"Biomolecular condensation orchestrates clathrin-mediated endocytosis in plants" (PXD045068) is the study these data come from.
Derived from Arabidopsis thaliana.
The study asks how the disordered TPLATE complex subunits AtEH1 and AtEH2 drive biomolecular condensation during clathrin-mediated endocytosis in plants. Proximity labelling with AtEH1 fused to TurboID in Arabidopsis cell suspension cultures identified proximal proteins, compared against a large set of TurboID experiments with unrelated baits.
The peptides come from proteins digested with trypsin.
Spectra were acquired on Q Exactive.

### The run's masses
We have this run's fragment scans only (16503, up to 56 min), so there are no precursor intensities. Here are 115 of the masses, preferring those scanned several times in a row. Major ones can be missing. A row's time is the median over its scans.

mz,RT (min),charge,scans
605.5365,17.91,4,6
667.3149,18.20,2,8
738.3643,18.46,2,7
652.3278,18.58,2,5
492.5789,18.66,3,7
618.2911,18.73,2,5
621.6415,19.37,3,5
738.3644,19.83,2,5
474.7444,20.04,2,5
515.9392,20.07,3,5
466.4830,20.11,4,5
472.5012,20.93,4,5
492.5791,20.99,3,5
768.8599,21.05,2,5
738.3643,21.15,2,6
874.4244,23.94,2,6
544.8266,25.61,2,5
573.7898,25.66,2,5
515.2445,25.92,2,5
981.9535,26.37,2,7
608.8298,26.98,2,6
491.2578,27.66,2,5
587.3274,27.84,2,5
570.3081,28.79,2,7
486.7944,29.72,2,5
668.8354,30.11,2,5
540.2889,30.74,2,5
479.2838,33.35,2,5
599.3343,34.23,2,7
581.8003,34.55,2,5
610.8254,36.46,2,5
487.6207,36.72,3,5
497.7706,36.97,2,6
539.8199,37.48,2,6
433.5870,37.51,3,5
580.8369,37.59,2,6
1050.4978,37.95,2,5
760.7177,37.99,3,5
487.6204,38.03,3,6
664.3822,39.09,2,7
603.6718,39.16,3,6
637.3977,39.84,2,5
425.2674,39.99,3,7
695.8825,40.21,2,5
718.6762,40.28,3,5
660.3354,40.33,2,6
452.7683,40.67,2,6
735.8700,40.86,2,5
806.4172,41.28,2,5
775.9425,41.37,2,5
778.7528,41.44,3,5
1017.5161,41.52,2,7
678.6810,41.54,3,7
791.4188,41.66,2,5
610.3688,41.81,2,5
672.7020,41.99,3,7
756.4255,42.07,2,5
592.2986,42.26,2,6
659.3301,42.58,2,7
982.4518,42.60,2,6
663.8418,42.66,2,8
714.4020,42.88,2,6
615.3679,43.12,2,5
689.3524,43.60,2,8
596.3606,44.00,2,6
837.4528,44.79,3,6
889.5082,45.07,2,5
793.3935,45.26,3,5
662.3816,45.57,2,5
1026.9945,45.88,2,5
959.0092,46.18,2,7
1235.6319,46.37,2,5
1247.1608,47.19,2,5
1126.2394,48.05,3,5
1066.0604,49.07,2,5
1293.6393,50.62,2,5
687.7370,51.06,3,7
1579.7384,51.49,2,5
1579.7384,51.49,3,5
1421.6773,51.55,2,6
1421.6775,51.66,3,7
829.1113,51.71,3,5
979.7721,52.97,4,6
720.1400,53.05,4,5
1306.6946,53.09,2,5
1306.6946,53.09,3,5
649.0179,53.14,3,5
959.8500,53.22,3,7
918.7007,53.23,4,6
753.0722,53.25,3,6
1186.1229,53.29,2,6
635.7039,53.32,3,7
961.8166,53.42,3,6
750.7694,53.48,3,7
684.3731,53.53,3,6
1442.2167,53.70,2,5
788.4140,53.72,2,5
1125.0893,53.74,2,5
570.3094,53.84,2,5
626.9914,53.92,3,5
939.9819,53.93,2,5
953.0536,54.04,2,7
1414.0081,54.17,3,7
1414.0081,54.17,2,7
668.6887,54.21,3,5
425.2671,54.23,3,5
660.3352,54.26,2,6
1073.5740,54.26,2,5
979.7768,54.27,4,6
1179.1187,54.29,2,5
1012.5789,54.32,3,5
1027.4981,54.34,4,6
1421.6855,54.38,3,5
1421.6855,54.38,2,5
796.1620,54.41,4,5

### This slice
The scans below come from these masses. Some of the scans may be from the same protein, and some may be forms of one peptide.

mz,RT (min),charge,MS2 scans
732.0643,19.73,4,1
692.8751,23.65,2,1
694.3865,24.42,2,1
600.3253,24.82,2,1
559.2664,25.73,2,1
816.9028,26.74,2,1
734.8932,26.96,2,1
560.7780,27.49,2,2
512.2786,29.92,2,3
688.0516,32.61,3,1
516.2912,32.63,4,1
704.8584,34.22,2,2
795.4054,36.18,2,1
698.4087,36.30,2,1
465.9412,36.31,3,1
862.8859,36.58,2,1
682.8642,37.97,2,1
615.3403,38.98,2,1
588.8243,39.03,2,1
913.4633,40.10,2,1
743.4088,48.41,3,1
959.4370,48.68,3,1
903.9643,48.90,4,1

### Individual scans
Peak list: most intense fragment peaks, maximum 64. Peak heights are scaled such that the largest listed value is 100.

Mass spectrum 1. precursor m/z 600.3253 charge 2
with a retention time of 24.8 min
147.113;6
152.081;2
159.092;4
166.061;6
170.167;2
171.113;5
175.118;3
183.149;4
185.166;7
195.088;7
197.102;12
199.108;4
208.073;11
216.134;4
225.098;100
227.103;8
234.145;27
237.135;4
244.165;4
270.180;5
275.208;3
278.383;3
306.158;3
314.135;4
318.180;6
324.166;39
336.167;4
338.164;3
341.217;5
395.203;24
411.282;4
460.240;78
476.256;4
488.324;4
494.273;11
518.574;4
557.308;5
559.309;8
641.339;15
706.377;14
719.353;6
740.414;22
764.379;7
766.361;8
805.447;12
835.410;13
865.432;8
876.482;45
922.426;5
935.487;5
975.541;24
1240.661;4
Suggested sequence: SHVAVFVPESK
ID confidence: secure, 99%
Assigned peaks: [(225.098, "b2"), (460.240, "y4"), (876.482, "y8"), (324.166, "b3"), (234.145, "y2"), (395.203, "b4"), (740.414, "b7"), (641.339, "b6"), (706.377, "y6"), (197.102, "a2"), (805.447, "y7"), (494.273, "b5"), (559.309, "y5"), (227.103, "internal PE"), (147.113, "y1"), (318.180, "internal AVF"), (270.180, "internal VAV"), (171.113, "internal VA"), (237.135, "internal HV"), (199.108, "internal PE-CO"), (476.256, "b5-H2O"), (314.135, "internal PES"), (216.134, "y2-H2O"), (306.158, "b3-H2O")]

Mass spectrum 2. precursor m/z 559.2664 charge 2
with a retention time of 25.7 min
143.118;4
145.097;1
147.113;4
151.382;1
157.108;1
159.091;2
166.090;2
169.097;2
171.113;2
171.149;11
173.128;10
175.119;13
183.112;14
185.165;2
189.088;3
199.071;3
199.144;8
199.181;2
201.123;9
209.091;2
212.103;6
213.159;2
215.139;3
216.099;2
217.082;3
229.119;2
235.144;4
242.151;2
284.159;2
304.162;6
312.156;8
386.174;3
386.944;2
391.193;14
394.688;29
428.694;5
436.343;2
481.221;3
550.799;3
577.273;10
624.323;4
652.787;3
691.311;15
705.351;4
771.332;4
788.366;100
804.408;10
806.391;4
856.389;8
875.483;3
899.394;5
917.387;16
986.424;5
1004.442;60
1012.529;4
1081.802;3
Suggested sequence: ISEPNWSER
ID confidence: secure, 99%
Assigned peaks: [(788.366, "y6"), (1004.442, "y8"), (394.688, "y6²⁺"), (691.311, "y5"), (391.193, "y3"), (183.112, "b2-H2O"), (175.119, "y1"), (577.273, "y4"), (173.128, "a2"), (201.123, "b2"), (312.156, "b3-H2O"), (304.162, "y2"), (212.103, "internal PN"), (899.394, "y7-H2O"), (986.424, "y8-H2O"), (199.071, "internal SE-H2O"), (189.088, "internal SE-CO"), (386.174, "y6-NH3²⁺"), (217.082, "internal SE"), (159.091, "Imm-W"), (157.108, "y1-H2O")]

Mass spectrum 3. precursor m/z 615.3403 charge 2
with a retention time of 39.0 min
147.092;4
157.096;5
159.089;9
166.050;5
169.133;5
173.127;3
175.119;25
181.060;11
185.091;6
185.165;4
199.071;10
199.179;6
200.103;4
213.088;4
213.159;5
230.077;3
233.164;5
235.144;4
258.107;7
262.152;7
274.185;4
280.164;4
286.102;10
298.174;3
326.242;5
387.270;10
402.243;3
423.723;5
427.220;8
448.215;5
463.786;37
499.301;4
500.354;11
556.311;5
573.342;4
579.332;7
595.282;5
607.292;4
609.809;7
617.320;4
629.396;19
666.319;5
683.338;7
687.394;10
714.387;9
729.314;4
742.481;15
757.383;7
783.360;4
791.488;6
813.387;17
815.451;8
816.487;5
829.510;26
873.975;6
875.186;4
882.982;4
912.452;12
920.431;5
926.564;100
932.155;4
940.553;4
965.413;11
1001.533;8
Suggested sequence: (ac)-SSSPSLEILVR
ID confidence: secure, 99%
Assigned peaks: [(926.564, "y8"), (463.786, "y8²⁺"), (829.510, "y7"), (175.119, "y1"), (629.396, "y5"), (742.481, "y6"), (500.354, "y4"), (199.071, "b2-H2O"), (286.102, "b3-H2O"), (387.270, "y3"), (427.220, "internal PSLE"), (185.091, "internal SP"), (157.096, "internal SP-CO"), (213.159, "internal LV"), (326.242, "internal ILV"), (274.185, "y2"), (280.164, "internal PSL-H2O"), (185.165, "internal LV-CO"), (298.174, "internal PSL")]
Another precursor seems to contribute: SGGGIHEFSDSQFGHVFAFGESR (4+), giving y2 262.152, y4 448.215, y5 595.282, y6 666.319, y7 813.387, y8 912.452

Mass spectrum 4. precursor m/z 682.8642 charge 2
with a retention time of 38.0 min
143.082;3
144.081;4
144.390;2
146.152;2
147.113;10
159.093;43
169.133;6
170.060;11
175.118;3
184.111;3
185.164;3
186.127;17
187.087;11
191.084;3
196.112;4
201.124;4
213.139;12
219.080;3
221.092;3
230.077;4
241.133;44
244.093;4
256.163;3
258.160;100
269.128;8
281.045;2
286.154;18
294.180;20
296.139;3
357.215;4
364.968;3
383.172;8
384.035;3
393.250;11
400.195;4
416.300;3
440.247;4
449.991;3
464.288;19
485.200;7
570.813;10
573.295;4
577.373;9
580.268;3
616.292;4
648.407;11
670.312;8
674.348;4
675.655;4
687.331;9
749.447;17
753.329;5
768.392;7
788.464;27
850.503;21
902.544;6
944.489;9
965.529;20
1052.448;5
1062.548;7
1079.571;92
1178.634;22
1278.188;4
Suggested sequence: WVNDTTALAVFK
ID confidence: secure, 99%
Assigned peaks: [(258.160, "a2"), (1079.571, "y10"), (159.093, "Imm-W"), (1178.634, "y11"), (850.503, "y8"), (965.529, "y9"), (294.180, "y2"), (464.288, "y4"), (286.154, "b2"), (749.447, "y7"), (393.250, "y3"), (648.407, "y6"), (147.113, "y1"), (577.373, "y5"), (383.172, "b3-NH3"), (1062.548, "y10-NH3"), (674.348, "precursor-NH3²⁺"), (400.195, "b3"), (357.215, "internal TALA"), (230.077, "internal ND"), (256.163, "internal ALA")]

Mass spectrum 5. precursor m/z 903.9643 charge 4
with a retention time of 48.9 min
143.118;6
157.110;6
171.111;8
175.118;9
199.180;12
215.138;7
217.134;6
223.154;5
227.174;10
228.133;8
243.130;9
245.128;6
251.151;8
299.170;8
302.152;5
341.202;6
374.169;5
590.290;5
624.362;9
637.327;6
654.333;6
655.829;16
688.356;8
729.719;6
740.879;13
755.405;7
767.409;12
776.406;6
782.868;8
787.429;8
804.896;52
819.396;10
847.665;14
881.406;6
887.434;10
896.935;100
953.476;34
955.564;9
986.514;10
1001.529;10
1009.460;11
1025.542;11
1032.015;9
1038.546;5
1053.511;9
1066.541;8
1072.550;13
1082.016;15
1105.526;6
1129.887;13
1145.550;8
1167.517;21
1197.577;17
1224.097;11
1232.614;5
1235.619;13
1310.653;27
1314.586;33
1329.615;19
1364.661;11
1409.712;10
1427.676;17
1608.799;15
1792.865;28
Suggested sequence: AVMLADMAHISGLVAAGVIPSPFEYADVVTTTTHK
ID confidence: secure, 99%
Assigned peaks: [(896.935, "y16²⁺"), (804.896, "y14²⁺"), (953.476, "y17²⁺"), (1792.865, "y16"), (1310.653, "b13"), (1197.577, "b12"), (655.829, "b13²⁺"), (1608.799, "b17"), (1235.619, "y11"), (740.879, "b15²⁺"), (1072.550, "y10"), (767.409, "b16-H2O²⁺"), (1364.661, "y12"), (1001.529, "y9"), (1409.712, "b14"), (1053.511, "b10"), (171.111, "b2"), (299.170, "internal VAAG"), (251.151, "internal HI"), (787.429, "y7"), (228.133, "internal AGV"), (688.356, "y6"), (143.118, "a2"), (217.134, "internal ML-CO"), (776.406, "b16²⁺"), (245.128, "internal ML"), (302.152, "b3"), (590.290, "b12-H2O²⁺"), (374.169, "internal PFE"), (223.154, "internal HI-CO")]

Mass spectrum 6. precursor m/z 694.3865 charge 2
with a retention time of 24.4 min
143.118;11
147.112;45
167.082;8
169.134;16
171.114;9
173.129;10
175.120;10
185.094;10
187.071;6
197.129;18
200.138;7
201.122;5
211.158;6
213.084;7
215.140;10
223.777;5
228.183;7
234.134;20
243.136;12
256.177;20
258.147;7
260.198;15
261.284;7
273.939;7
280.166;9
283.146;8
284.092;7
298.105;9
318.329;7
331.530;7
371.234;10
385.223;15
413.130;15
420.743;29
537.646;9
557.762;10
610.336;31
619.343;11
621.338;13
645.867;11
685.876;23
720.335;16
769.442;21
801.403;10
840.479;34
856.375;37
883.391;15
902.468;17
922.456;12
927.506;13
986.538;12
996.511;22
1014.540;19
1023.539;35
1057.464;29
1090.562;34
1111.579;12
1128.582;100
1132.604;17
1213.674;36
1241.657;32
Suggested sequence: RVPGPYVASSNIK
ID confidence: secure, 99%
Assigned peaks: [(1128.582, "b11"), (147.112, "y1"), (1213.674, "a12"), (840.479, "b8"), (1241.657, "b12"), (420.743, "b8²⁺"), (685.876, "precursor-NH3²⁺"), (769.442, "b7"), (256.177, "b2"), (1014.540, "b10"), (197.129, "internal VP"), (1132.604, "y11"), (169.134, "internal VP-CO"), (385.223, "b7²⁺"), (260.198, "y2"), (621.338, "b12²⁺"), (927.506, "b9"), (143.118, "internal VA-CO"), (619.343, "y6"), (171.114, "internal VA"), (258.147, "internal VAS"), (228.183, "a2")]

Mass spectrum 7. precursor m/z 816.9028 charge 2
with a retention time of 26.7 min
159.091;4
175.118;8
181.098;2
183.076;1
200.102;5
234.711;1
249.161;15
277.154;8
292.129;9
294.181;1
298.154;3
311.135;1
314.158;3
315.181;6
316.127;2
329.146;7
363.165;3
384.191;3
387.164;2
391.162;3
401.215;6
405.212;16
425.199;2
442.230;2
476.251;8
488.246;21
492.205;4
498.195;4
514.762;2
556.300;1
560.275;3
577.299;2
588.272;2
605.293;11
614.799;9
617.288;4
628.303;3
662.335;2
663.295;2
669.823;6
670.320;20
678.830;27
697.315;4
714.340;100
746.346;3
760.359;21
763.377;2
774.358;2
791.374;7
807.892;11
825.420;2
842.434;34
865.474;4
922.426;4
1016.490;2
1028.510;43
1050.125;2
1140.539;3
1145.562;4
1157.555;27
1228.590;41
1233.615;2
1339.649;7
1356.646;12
Suggested sequence: LYQAEWKPESPER
ID confidence: secure, 99%
Assigned peaks: [(714.340, "y6"), (1028.510, "y8"), (1228.590, "y10"), (842.434, "y7"), (1157.555, "y9"), (678.830, "y11²⁺"), (488.246, "y4"), (760.359, "y12²⁺"), (670.320, "y11-NH3²⁺"), (405.212, "b3"), (249.161, "a2"), (1356.646, "y11"), (807.892, "precursor-H2O²⁺"), (605.293, "b5"), (614.799, "y10²⁺"), (292.129, "internal YQ"), (175.118, "y1"), (277.154, "b2"), (476.251, "b4"), (329.146, "internal QAE"), (791.374, "b6"), (401.215, "y3"), (315.181, "internal WK"), (669.823, "y11-H2O²⁺"), (200.102, "internal QA"), (1145.562, "b9"), (159.091, "Imm-W"), (617.288, "y5"), (697.315, "y6-NH3"), (492.205, "internal YQAE"), (363.165, "internal YQA"), (384.191, "y3-NH3"), (1140.539, "y9-NH3"), (763.377, "a6"), (442.230, "internal KPES"), (577.299, "a5"), (387.164, "internal AEW"), (514.762, "y8²⁺"), (588.272, "b5-NH3"), (316.127, "internal EW"), (311.135, "internal QAE-H2O")]

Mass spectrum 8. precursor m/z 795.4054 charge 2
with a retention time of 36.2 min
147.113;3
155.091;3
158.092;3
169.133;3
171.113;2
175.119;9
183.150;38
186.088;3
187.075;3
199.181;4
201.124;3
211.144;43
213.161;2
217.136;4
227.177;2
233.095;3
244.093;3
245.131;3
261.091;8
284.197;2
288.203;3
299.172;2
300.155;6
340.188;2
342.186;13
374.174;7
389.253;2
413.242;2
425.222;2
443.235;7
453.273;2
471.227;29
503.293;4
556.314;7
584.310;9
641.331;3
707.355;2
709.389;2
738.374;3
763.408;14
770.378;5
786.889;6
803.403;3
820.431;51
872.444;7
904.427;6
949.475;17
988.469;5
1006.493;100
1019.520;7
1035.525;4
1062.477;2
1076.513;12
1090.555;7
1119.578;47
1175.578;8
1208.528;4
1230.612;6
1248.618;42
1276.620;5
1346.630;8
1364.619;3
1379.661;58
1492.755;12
Suggested sequence: PLMELGEGPYNTLR
ID confidence: secure, 99%
Assigned peaks: [(1006.493, "y9"), (1379.661, "y12"), (820.431, "y7"), (1119.578, "y10"), (211.144, "b2"), (1248.618, "y11"), (183.150, "a2"), (471.227, "b4"), (949.475, "y8"), (763.408, "y6"), (342.186, "b3"), (1492.755, "y13"), (175.119, "y1"), (584.310, "b5"), (261.091, "internal ME"), (556.314, "a5"), (443.235, "a4"), (374.174, "internal LME"), (300.155, "internal ELG"), (786.889, "precursor-NH3²⁺"), (1230.612, "y11-H2O"), (770.378, "b7"), (217.136, "internal LM-CO"), (503.293, "y4"), (244.093, "internal GEG"), (288.203, "y2"), (641.331, "b6"), (803.403, "y7-NH3"), (233.095, "internal ME-CO"), (245.131, "internal LM"), (158.092, "y1-NH3"), (389.253, "y3"), (171.113, "internal LG")]

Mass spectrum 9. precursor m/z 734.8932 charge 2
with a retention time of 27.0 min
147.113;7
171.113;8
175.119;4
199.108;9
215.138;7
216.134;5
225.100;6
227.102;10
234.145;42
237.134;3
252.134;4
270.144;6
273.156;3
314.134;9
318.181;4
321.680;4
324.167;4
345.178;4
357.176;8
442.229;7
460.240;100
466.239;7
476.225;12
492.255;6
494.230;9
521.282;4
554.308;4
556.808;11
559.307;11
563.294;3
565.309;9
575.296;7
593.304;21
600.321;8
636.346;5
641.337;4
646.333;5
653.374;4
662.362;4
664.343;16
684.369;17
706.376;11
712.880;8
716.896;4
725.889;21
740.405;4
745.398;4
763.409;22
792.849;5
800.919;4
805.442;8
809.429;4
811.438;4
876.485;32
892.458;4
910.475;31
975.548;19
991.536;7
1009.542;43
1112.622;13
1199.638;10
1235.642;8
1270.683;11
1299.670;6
Compared with scan 1, this peptide measures about 269.14 Da heavier. The peaks in common include that scan's y1, y2, y4, y5, y6, y7 and y8. Moved by the same mass: that scan's b2 to 494.230 (b5 here), b3 to 593.304 (b6 here), b4 to 664.343 (b7 here), b5 to 763.409 (b8 here), b6 to 910.475 (b9 here).
Suggested sequence: TPASHVAVFVPESK
ID confidence: secure, 99%
Assigned peaks: [(460.240, "y4"), (1009.542, "b10"), (234.145, "y2"), (876.485, "y8"), (910.475, "b9"), (763.409, "b8"), (593.304, "b6"), (725.889, "precursor-H2O²⁺"), (975.548, "y9"), (684.369, "y13²⁺"), (664.343, "b7"), (476.225, "b5-H2O"), (559.307, "y5"), (706.376, "y6"), (1270.683, "y12"), (556.808, "y10²⁺"), (227.102, "internal PE"), (1199.638, "y11"), (199.108, "b2"), (494.230, "b5"), (314.134, "internal PES"), (565.309, "a6"), (171.113, "a2"), (1235.642, "b12"), (600.321, "y11²⁺"), (357.176, "b4"), (805.442, "y7"), (466.239, "a5"), (442.229, "y4-H2O"), (991.536, "b10-H2O"), (575.296, "b6-H2O"), (147.113, "y1"), (492.255, "internal PASHV"), (270.144, "b3"), (636.346, "a7"), (646.333, "b7-H2O"), (216.134, "y2-H2O"), (252.134, "b3-H2O"), (745.398, "b8-H2O"), (318.181, "internal AVF"), (345.178, "y3-H2O"), (324.167, "internal SHV"), (892.458, "b9-H2O"), (563.294, "internal PASHVA"), (237.134, "internal HV")]

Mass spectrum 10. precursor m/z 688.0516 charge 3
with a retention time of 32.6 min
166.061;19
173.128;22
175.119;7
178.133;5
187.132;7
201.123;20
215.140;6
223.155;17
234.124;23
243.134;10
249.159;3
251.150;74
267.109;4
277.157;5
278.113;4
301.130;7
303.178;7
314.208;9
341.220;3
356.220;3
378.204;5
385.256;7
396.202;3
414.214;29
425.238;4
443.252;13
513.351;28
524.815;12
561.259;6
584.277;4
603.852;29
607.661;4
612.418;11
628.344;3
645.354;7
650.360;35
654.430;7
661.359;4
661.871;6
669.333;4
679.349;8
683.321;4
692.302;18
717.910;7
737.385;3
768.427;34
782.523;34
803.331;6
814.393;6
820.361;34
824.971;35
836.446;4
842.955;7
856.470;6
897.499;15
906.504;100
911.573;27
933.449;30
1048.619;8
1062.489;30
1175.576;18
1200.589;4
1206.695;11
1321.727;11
Suggested sequence: LHYLTIDGTHEGLVPLRK
ID confidence: secure, 99%
Assigned peaks: [(906.504, "y16²⁺"), (251.150, "b2"), (650.360, "y17³⁺"), (824.971, "y15²⁺"), (782.523, "y7"), (768.427, "y14²⁺"), (414.214, "b3"), (603.852, "y11²⁺"), (513.351, "y4"), (911.573, "y8"), (223.155, "a2"), (897.499, "y16-H2O²⁺"), (443.252, "internal LTID"), (524.815, "y9²⁺"), (1321.727, "y12"), (1206.695, "y11"), (612.418, "y5"), (1048.619, "y9"), (717.910, "y13²⁺"), (301.130, "internal HY"), (856.470, "b7"), (215.140, "internal LT"), (277.157, "internal YL"), (378.204, "internal YLT"), (661.359, "y12²⁺"), (669.333, "b12²⁺"), (267.109, "internal HE"), (396.202, "b3-H2O"), (628.344, "b5"), (249.159, "internal YL-CO")]

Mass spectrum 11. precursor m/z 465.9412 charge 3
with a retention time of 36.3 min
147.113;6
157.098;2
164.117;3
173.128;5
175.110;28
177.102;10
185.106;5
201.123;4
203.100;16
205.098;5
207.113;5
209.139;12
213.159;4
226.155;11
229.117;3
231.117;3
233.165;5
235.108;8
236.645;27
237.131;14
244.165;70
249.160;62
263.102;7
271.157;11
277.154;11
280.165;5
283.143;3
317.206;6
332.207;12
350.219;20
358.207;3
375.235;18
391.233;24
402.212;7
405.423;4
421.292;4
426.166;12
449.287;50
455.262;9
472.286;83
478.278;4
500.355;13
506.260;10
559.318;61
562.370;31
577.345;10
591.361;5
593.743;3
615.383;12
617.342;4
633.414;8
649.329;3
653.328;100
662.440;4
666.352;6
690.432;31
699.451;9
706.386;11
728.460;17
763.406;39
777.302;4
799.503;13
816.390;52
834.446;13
Suggested sequence: HVLVLAGFSPSLR
ID confidence: secure, 99%
Assigned peaks: [(472.286, "y4"), (559.318, "y5"), (449.287, "b4"), (763.406, "y7"), (690.432, "b7"), (562.370, "b5"), (236.645, "y4²⁺"), (350.219, "b3"), (375.235, "y3"), (237.131, "b2"), (834.446, "y8"), (332.207, "b3-H2O"), (209.139, "a2"), (706.386, "y6"), (271.157, "y5-H2O²⁺"), (177.102, "internal GF-CO"), (455.262, "y4-NH3"), (235.108, "internal FS"), (633.414, "b6"), (317.206, "b6²⁺"), (205.098, "internal GF"), (173.128, "internal SL-CO"), (280.165, "y5²⁺"), (207.113, "internal FS-CO"), (213.159, "internal VL"), (201.123, "internal SL"), (421.292, "a4"), (358.207, "y3-NH3")]
Another precursor seems to contribute: LYFDFPK (2+), giving y1 147.113, y2 244.165, b2 277.154, y3 391.233, y4 506.260, y5 653.328, y6 816.390

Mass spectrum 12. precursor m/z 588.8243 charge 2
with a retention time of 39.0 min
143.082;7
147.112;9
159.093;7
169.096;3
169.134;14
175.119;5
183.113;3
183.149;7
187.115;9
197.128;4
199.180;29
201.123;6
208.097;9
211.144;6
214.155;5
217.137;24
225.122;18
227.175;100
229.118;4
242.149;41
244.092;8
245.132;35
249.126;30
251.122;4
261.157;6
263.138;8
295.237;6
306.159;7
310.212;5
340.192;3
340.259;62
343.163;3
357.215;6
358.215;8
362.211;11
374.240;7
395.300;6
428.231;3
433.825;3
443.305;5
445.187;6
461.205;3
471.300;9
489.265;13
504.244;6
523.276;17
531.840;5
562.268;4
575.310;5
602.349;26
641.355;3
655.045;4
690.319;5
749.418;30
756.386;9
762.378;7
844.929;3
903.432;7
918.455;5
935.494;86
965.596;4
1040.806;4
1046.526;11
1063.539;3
Suggested sequence: LQWFLDQVK
ID confidence: secure, 99%
Assigned peaks: [(935.494, "y7"), (242.149, "b2"), (749.418, "y6"), (602.349, "y5"), (225.122, "b2-NH3"), (523.276, "y8-H2O²⁺"), (489.265, "y4"), (1046.526, "y8-NH3"), (147.112, "y1"), (159.093, "Imm-W"), (374.240, "y3"), (357.215, "y3-NH3"), (504.244, "internal FLDQ"), (214.155, "a2"), (562.268, "internal WFLD"), (343.163, "internal DQV"), (428.231, "b3")]

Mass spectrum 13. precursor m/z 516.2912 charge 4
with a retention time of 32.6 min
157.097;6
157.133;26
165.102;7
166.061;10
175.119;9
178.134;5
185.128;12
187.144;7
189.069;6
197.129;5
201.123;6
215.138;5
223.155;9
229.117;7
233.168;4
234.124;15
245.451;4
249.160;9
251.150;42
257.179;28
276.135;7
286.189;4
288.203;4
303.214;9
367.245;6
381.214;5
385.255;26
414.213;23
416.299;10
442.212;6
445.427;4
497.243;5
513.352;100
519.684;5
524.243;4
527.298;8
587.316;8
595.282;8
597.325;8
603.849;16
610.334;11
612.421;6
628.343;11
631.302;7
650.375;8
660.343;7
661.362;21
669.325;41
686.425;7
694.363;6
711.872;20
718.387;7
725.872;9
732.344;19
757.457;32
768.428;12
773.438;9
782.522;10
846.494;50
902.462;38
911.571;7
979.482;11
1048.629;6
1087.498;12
Same neutral mass as scan 10, at another charge and at about the same time. The peaks in common include that scan's y4, y5, y7, y8, y9, y11²⁺, y12²⁺ and y14²⁺.
Suggested sequence: LHYLTIDGTHEGLVPLRK
ID confidence: secure, 99%
Assigned peaks: [(513.352, "y4"), (251.150, "b2"), (669.325, "b12²⁺"), (257.179, "y4²⁺"), (414.213, "b3"), (661.362, "y12²⁺"), (603.849, "y11²⁺"), (768.428, "y14²⁺"), (628.343, "b5"), (610.334, "b5-H2O"), (416.299, "y3"), (782.522, "y7"), (725.872, "b13²⁺"), (223.155, "a2"), (303.214, "y2"), (527.298, "b4"), (587.316, "b16³⁺"), (911.571, "y8"), (229.117, "internal ID"), (187.144, "internal LT-CO"), (612.421, "y5"), (367.245, "internal PLR"), (1048.629, "y9"), (201.123, "internal ID-CO"), (215.138, "internal LT"), (197.129, "internal VP"), (286.189, "y2-NH3")]

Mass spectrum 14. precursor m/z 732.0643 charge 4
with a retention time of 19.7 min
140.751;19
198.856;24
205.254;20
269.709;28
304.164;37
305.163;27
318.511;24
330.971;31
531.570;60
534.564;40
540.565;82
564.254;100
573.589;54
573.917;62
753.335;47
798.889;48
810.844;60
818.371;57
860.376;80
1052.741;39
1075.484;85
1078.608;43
Suggested sequence: HSEENQSPHHHANN(deam)VMEQDQAAEER
ID confidence: outside chance, 25%
Runners-up: HSEEN(deam)QSPHHHANNVMEQDQAAEER, outside chance, 10%; HSEENQSPHHHAN(deam)NVMEQDQAAEER, outside chance, 10%; HSEENQSPHHHANNVMEQDQAAEER as its M+1 isotope, outside chance, 5%; another sequence or form, uncertain, 50%
Either deamidation, or the instrument picked a heavier isotope.
Assigned peaks for the first candidate: [(1075.484, "y9"), (860.376, "b15²⁺"), (573.917, "b15³⁺"), (810.844, "b14²⁺"), (818.371, "y7"), (753.335, "b13²⁺"), (304.164, "y2")]

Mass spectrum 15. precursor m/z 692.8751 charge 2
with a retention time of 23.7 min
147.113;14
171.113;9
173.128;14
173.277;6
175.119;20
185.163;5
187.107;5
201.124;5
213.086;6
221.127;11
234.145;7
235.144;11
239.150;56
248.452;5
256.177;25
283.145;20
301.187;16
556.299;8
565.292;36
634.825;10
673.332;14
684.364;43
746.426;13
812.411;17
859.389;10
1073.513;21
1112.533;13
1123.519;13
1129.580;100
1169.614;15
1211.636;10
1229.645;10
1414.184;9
Suggested sequence: unknown

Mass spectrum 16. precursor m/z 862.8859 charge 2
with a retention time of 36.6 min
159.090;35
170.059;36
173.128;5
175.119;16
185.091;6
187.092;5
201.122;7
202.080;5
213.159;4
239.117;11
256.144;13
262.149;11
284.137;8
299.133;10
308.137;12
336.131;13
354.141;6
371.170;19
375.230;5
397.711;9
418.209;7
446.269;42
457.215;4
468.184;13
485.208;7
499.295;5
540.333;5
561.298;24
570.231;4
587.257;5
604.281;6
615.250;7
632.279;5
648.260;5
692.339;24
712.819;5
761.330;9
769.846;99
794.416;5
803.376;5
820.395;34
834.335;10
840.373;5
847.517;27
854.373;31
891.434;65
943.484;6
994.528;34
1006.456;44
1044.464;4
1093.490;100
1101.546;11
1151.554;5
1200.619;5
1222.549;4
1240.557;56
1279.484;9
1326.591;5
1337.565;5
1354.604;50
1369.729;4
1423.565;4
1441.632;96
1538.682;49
Suggested sequence: WPSNFSDAQMDALSR
ID confidence: secure, 99%
Assigned peaks: [(1093.490, "y10"), (769.846, "y14²⁺"), (1441.632, "y13"), (891.434, "y8"), (1240.557, "y11"), (1354.604, "y12"), (1538.682, "y14"), (1006.456, "y9"), (446.269, "y4"), (159.090, "Imm-W"), (820.395, "y7"), (854.373, "precursor-NH3²⁺"), (561.298, "y5"), (692.339, "y6"), (371.170, "b3"), (175.119, "y1"), (468.184, "b4-NH3"), (256.144, "a2"), (262.149, "y2"), (299.133, "internal PSN"), (834.335, "b7"), (761.330, "y14-NH3²⁺"), (1279.484, "b11"), (284.137, "b2"), (201.122, "internal LS"), (615.250, "b5-NH3"), (485.208, "b4"), (604.281, "a5"), (185.091, "internal PS"), (202.080, "internal SN"), (173.128, "internal LS-CO"), (632.279, "b5"), (375.230, "y3"), (1337.565, "y12-NH3"), (712.819, "y13-NH3²⁺"), (648.260, "internal PSNFSD"), (803.376, "y7-NH3"), (1222.549, "y11-H2O"), (457.215, "a4")]

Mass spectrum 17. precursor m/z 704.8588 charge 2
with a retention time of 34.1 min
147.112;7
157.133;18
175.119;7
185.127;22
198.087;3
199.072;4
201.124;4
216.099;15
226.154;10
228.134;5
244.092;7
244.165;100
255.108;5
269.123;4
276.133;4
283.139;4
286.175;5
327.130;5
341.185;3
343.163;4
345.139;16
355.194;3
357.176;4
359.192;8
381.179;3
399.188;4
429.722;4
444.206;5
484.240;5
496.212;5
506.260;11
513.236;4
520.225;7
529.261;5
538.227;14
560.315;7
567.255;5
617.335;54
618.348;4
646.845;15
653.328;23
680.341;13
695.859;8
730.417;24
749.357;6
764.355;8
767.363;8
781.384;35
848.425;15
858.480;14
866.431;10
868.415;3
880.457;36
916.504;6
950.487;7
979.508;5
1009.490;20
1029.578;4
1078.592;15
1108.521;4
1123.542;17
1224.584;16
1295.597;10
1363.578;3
Suggested sequence: LATNEVQFFDPK
ID confidence: secure, 99%
Assigned peaks: [(244.165, "y2"), (880.457, "y7"), (781.384, "y6"), (653.328, "y5"), (185.127, "b2"), (1009.490, "y8"), (157.133, "a2"), (1123.542, "y9"), (1224.584, "y10"), (345.139, "internal TNE"), (216.099, "internal TN"), (538.227, "internal QFFD"), (506.260, "y4"), (226.154, "y2-H2O"), (695.859, "precursor-H2O²⁺"), (359.192, "y3"), (764.355, "y6-NH3"), (244.092, "internal NE"), (147.112, "y1"), (327.130, "internal TNE-H2O"), (286.175, "b3"), (228.134, "internal VQ"), (529.261, "b5"), (444.206, "internal TNEV"), (343.163, "internal NEV"), (357.176, "internal EVQ"), (276.133, "internal QF"), (198.087, "internal TN-H2O"), (341.185, "y3-H2O")]

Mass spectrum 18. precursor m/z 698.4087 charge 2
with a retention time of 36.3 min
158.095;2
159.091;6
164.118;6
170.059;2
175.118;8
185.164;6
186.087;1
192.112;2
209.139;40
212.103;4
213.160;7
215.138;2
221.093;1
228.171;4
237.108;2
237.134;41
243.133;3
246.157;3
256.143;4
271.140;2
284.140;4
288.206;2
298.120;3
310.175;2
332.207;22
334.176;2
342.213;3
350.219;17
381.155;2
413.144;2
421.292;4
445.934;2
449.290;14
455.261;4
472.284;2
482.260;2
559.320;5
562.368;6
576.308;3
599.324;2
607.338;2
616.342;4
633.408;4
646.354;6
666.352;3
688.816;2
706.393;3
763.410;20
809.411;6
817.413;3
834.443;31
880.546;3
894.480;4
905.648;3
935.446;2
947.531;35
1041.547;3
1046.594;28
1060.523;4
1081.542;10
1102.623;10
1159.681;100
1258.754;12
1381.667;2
The same neutral mass as scan 11, in a different charge state and at about the same time. Recurring here: scan 11's b4, b5, b6, y4, y5, y6, y7 and y8.
Suggested sequence: HVLVLAGFSPSLR
ID confidence: secure, 99%
Assigned peaks: [(1159.681, "y11"), (237.134, "b2"), (209.139, "a2"), (947.531, "y9"), (834.443, "y8"), (1046.594, "y10"), (332.207, "b3-H2O"), (763.410, "y7"), (350.219, "b3"), (449.290, "b4"), (1258.754, "y12"), (175.118, "y1"), (213.160, "internal VL"), (185.164, "internal VL-CO"), (562.368, "b5"), (559.320, "y5"), (421.292, "a4"), (455.261, "y4-NH3"), (633.408, "b6"), (706.393, "y6"), (817.413, "y8-NH3"), (472.284, "y4"), (288.206, "y2"), (158.095, "y1-NH3")]

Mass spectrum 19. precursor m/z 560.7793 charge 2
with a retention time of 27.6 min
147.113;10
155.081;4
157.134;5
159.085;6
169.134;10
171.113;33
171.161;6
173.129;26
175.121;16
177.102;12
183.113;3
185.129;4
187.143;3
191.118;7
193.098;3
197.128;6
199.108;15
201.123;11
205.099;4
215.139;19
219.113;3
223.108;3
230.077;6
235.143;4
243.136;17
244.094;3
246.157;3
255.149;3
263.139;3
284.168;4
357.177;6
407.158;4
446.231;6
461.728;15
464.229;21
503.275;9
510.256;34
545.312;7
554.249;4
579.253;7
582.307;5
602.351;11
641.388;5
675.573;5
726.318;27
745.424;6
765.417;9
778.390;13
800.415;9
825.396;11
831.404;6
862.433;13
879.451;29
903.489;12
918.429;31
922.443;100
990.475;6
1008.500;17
Suggested sequence: TPPVFDGTMR
ID confidence: probable, 90%
Assigned peaks: [(922.443, "y8"), (510.256, "y9²⁺"), (171.113, "a2"), (726.318, "y6"), (464.229, "y4"), (175.121, "y1"), (199.108, "b2"), (461.728, "y8²⁺"), (825.396, "y7"), (169.134, "internal PV-CO"), (579.253, "y5"), (197.128, "internal PV")]

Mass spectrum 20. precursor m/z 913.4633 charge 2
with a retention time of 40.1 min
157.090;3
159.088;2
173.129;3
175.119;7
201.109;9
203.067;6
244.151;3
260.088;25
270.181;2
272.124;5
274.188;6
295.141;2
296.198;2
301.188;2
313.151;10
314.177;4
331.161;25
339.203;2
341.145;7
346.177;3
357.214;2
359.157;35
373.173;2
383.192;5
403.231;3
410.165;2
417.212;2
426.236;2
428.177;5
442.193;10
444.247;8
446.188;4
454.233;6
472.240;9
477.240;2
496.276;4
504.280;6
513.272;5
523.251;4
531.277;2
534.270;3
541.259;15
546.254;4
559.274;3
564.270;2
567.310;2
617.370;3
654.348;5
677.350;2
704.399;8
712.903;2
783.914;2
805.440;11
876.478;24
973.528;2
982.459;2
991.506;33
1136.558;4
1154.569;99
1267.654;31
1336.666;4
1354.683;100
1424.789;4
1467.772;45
Suggested sequence: SDGVISIYDATSLTEVR
ID confidence: secure, 99%
Assigned peaks: [(1354.683, "y12"), (1154.569, "y10"), (1467.772, "y13"), (359.157, "b4"), (991.506, "y9"), (1267.654, "y11"), (331.161, "a4"), (260.088, "b3"), (876.478, "y8"), (541.259, "b6-H2O"), (805.440, "y7"), (472.240, "b5"), (444.247, "a5"), (704.399, "y6"), (341.145, "b4-H2O"), (175.119, "y1"), (454.233, "b5-H2O"), (274.188, "y2"), (504.280, "y4"), (203.067, "b2"), (654.348, "b7-H2O"), (272.124, "internal DGV"), (1136.558, "y10-H2O"), (1336.666, "y12-H2O"), (559.274, "b6"), (403.231, "y3"), (270.181, "internal GVI"), (531.277, "a6"), (783.914, "y14²⁺"), (357.214, "internal GVIS")]

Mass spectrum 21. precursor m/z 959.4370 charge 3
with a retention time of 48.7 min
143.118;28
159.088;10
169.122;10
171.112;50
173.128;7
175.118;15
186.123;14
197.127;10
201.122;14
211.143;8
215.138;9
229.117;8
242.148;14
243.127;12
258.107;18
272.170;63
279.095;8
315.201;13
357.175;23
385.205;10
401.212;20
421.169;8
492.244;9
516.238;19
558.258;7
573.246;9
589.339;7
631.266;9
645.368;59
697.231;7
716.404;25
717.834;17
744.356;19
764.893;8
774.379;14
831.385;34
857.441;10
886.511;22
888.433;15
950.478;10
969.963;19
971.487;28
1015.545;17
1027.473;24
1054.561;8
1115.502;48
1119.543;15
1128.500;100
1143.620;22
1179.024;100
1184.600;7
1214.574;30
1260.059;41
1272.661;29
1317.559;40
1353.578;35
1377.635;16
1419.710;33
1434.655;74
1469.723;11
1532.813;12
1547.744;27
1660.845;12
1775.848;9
Suggested sequence: VAADYTSDDYDLLGYVFHSLDDEPR
ID confidence: secure, 99%
Assigned peaks: [(1128.500, "y19²⁺"), (1179.024, "y20²⁺"), (1434.655, "y12"), (272.170, "y2"), (171.112, "b2"), (1115.502, "y9"), (1353.578, "y23²⁺"), (831.385, "y7"), (1214.574, "y10"), (143.118, "a2"), (1547.744, "y13"), (1027.473, "y17²⁺"), (357.175, "b4"), (401.212, "y3"), (516.238, "y4"), (744.356, "y6"), (969.963, "y16²⁺"), (258.107, "internal AAD"), (717.834, "y12²⁺"), (1377.635, "y11"), (175.118, "y1"), (888.433, "y15²⁺"), (242.148, "b3"), (201.122, "internal SL"), (774.379, "y13²⁺"), (1660.845, "y14"), (631.266, "y5"), (1775.848, "y15"), (279.095, "internal DY"), (421.169, "internal AADY"), (229.117, "internal DL"), (558.258, "y9²⁺"), (173.128, "internal SL-CO")]

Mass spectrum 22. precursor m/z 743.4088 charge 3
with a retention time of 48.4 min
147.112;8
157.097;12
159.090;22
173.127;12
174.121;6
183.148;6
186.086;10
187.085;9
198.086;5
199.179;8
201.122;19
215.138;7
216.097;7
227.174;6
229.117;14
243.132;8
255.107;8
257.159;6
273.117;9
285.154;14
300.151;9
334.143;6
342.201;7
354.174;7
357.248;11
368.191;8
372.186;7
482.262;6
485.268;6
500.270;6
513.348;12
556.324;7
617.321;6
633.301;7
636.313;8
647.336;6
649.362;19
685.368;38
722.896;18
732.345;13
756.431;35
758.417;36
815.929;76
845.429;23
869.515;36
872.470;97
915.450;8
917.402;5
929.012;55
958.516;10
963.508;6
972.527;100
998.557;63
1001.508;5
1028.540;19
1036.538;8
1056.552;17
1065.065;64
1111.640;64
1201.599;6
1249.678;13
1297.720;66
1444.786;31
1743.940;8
Suggested sequence: VGQSLLDAFWLEINERPLK
ID confidence: secure, 99%
Assigned peaks: [(972.527, "y16²⁺"), (872.470, "y14²⁺"), (815.929, "y13²⁺"), (1297.720, "y10"), (1065.065, "y18²⁺"), (1111.640, "y9"), (998.557, "y8"), (929.012, "y15²⁺"), (758.417, "y12²⁺"), (869.515, "y7"), (756.431, "y6"), (1444.786, "y11"), (159.090, "Imm-W"), (201.122, "internal SL"), (649.362, "y10²⁺"), (722.896, "y11²⁺"), (1056.552, "y18-NH3²⁺"), (285.154, "b3"), (229.117, "internal LD"), (513.348, "y4"), (173.127, "internal SL-CO"), (157.097, "b2"), (357.248, "y3"), (186.086, "internal GQ"), (273.117, "internal GQS"), (300.151, "internal LDA"), (199.179, "internal LL-CO"), (255.107, "internal GQS-H2O"), (243.132, "internal LE"), (1743.940, "y14"), (147.112, "y1"), (215.138, "internal LE-CO"), (354.174, "b4-H2O"), (216.097, "internal QS"), (372.186, "b4"), (556.324, "y9²⁺"), (342.201, "internal LLD"), (485.268, "b5"), (227.174, "internal LL"), (257.159, "a3"), (198.086, "internal QS-H2O")]

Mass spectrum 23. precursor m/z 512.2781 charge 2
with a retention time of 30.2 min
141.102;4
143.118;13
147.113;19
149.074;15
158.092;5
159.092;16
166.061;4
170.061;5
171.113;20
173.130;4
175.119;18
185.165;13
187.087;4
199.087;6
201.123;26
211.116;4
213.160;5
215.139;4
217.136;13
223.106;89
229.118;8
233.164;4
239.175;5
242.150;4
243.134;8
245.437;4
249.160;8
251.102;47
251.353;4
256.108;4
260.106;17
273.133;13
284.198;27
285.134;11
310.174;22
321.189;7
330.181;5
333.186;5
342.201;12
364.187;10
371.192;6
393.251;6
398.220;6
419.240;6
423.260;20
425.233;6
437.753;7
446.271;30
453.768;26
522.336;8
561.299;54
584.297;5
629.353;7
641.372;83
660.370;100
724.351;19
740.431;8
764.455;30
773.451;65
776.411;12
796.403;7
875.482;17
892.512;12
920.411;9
Suggested sequence: SYIVDITGR
ID confidence: secure, 99%
Assigned peaks: [(660.370, "y6"), (223.106, "a2"), (773.451, "y7"), (561.299, "y5"), (251.102, "b2"), (446.271, "y4"), (175.119, "y1"), (364.187, "b3"), (333.186, "y3"), (158.092, "y1-NH3")]

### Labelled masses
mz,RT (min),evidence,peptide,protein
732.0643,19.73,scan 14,HSEENQSPHHHANN(deam)VMEQDQAAEER (only a guess),"ARID3, if the peptide is right"
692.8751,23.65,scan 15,unlabelled,-
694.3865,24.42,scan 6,RVPGPYVASSNIK,ARID3
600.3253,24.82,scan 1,SHVAVFVPESK,Eukaryotic translation initiation factor 2A (Q9CAT3)
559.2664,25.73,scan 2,ISEPNWSER,hypothetical protein (A0A7G2FCN3)
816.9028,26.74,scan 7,LYQAEWKPESPER,Eukaryotic translation initiation factor 2A (Q9CAT3)
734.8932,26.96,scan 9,TPASHVAVFVPESK,Eukaryotic translation initiation factor 2A (Q9CAT3)
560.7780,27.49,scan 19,TPPVFDGTMR,ARID3
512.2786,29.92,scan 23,SYIVDITGR,Uncharacterized protein (A0A5S9XMU9)
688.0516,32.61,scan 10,LHYLTIDGTHEGLVPLRK,Eukaryotic translation initiation factor 2A (Q9CAT3)
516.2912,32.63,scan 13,LHYLTIDGTHEGLVPLRK,Eukaryotic translation initiation factor 2A (Q9CAT3)
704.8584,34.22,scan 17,LATNEVQFFDPK,Eukaryotic translation initiation factor 2A (Q9CAT3)
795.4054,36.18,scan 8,PLMELGEGPYNTLR,Eukaryotic translation initiation factor 2A (Q9CAT3)
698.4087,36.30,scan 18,HVLVLAGFSPSLR,hypothetical protein (A0A7G2FCN3)
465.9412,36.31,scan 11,HVLVLAGFSPSLR,hypothetical protein (A0A7G2FCN3)
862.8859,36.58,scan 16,WPSNFSDAQMDALSR,Uncharacterized protein (A0A5S9XMU9)
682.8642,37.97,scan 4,WVNDTTALAVFK,hypothetical protein (A0A7G2FCN3)
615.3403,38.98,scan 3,(ac)-SSSPSLEILVR,Eukaryotic translation initiation factor 2A (Q9CAT3)
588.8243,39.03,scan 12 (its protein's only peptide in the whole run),LQWFLDQVK,LYSA1 (rests on one peptide)
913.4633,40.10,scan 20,SDGVISIYDATSLTEVR,Eukaryotic translation initiation factor 2A (Q9CAT3)
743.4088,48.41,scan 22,VGQSLLDAFWLEINERPLK,RDM4
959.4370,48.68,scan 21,VAADYTSDDYDLLGYVFHSLDDEPR,Uncharacterized protein (A0A5S9XMU9)
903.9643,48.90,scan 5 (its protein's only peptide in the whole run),AVMLADMAHISGLVAAGVIPSPFEYADVVTTTTHK,SHM2 (rests on one peptide)

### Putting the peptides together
- Scans 1, 3, 7, 8, 9, 10, 13, 17 and 20: 8 peptides of Eukaryotic translation initiation factor 2A (At1g73180, Q9CAT3). These scans cover residues 2-12, 56-72, 144-155, 178-191, 254-271, 307-320 and 404-416 of its 513 residues.
- Scans 2, 4, 11 and 18: 3 peptides of hypothetical protein (AT9943_LOCUS19757, A0A7G2FCN3). These scans cover residues 13-21, 252-264 and 284-295 of its 391 residues.
- Scans 6 and 19: 2 peptides of AT-rich interactive domain-containing protein 3 (ARID3, Q940Y3). These scans cover residues 435-447 and 466-475 of its 786 residues. Scan 14 may belong here too.
- Scans 16, 21 and 23: 3 peptides of Uncharacterized protein (C24_LOCUS16421, A0A5S9XMU9). These scans cover residues 384-398, 482-506 and 746-754 of its 790 residues.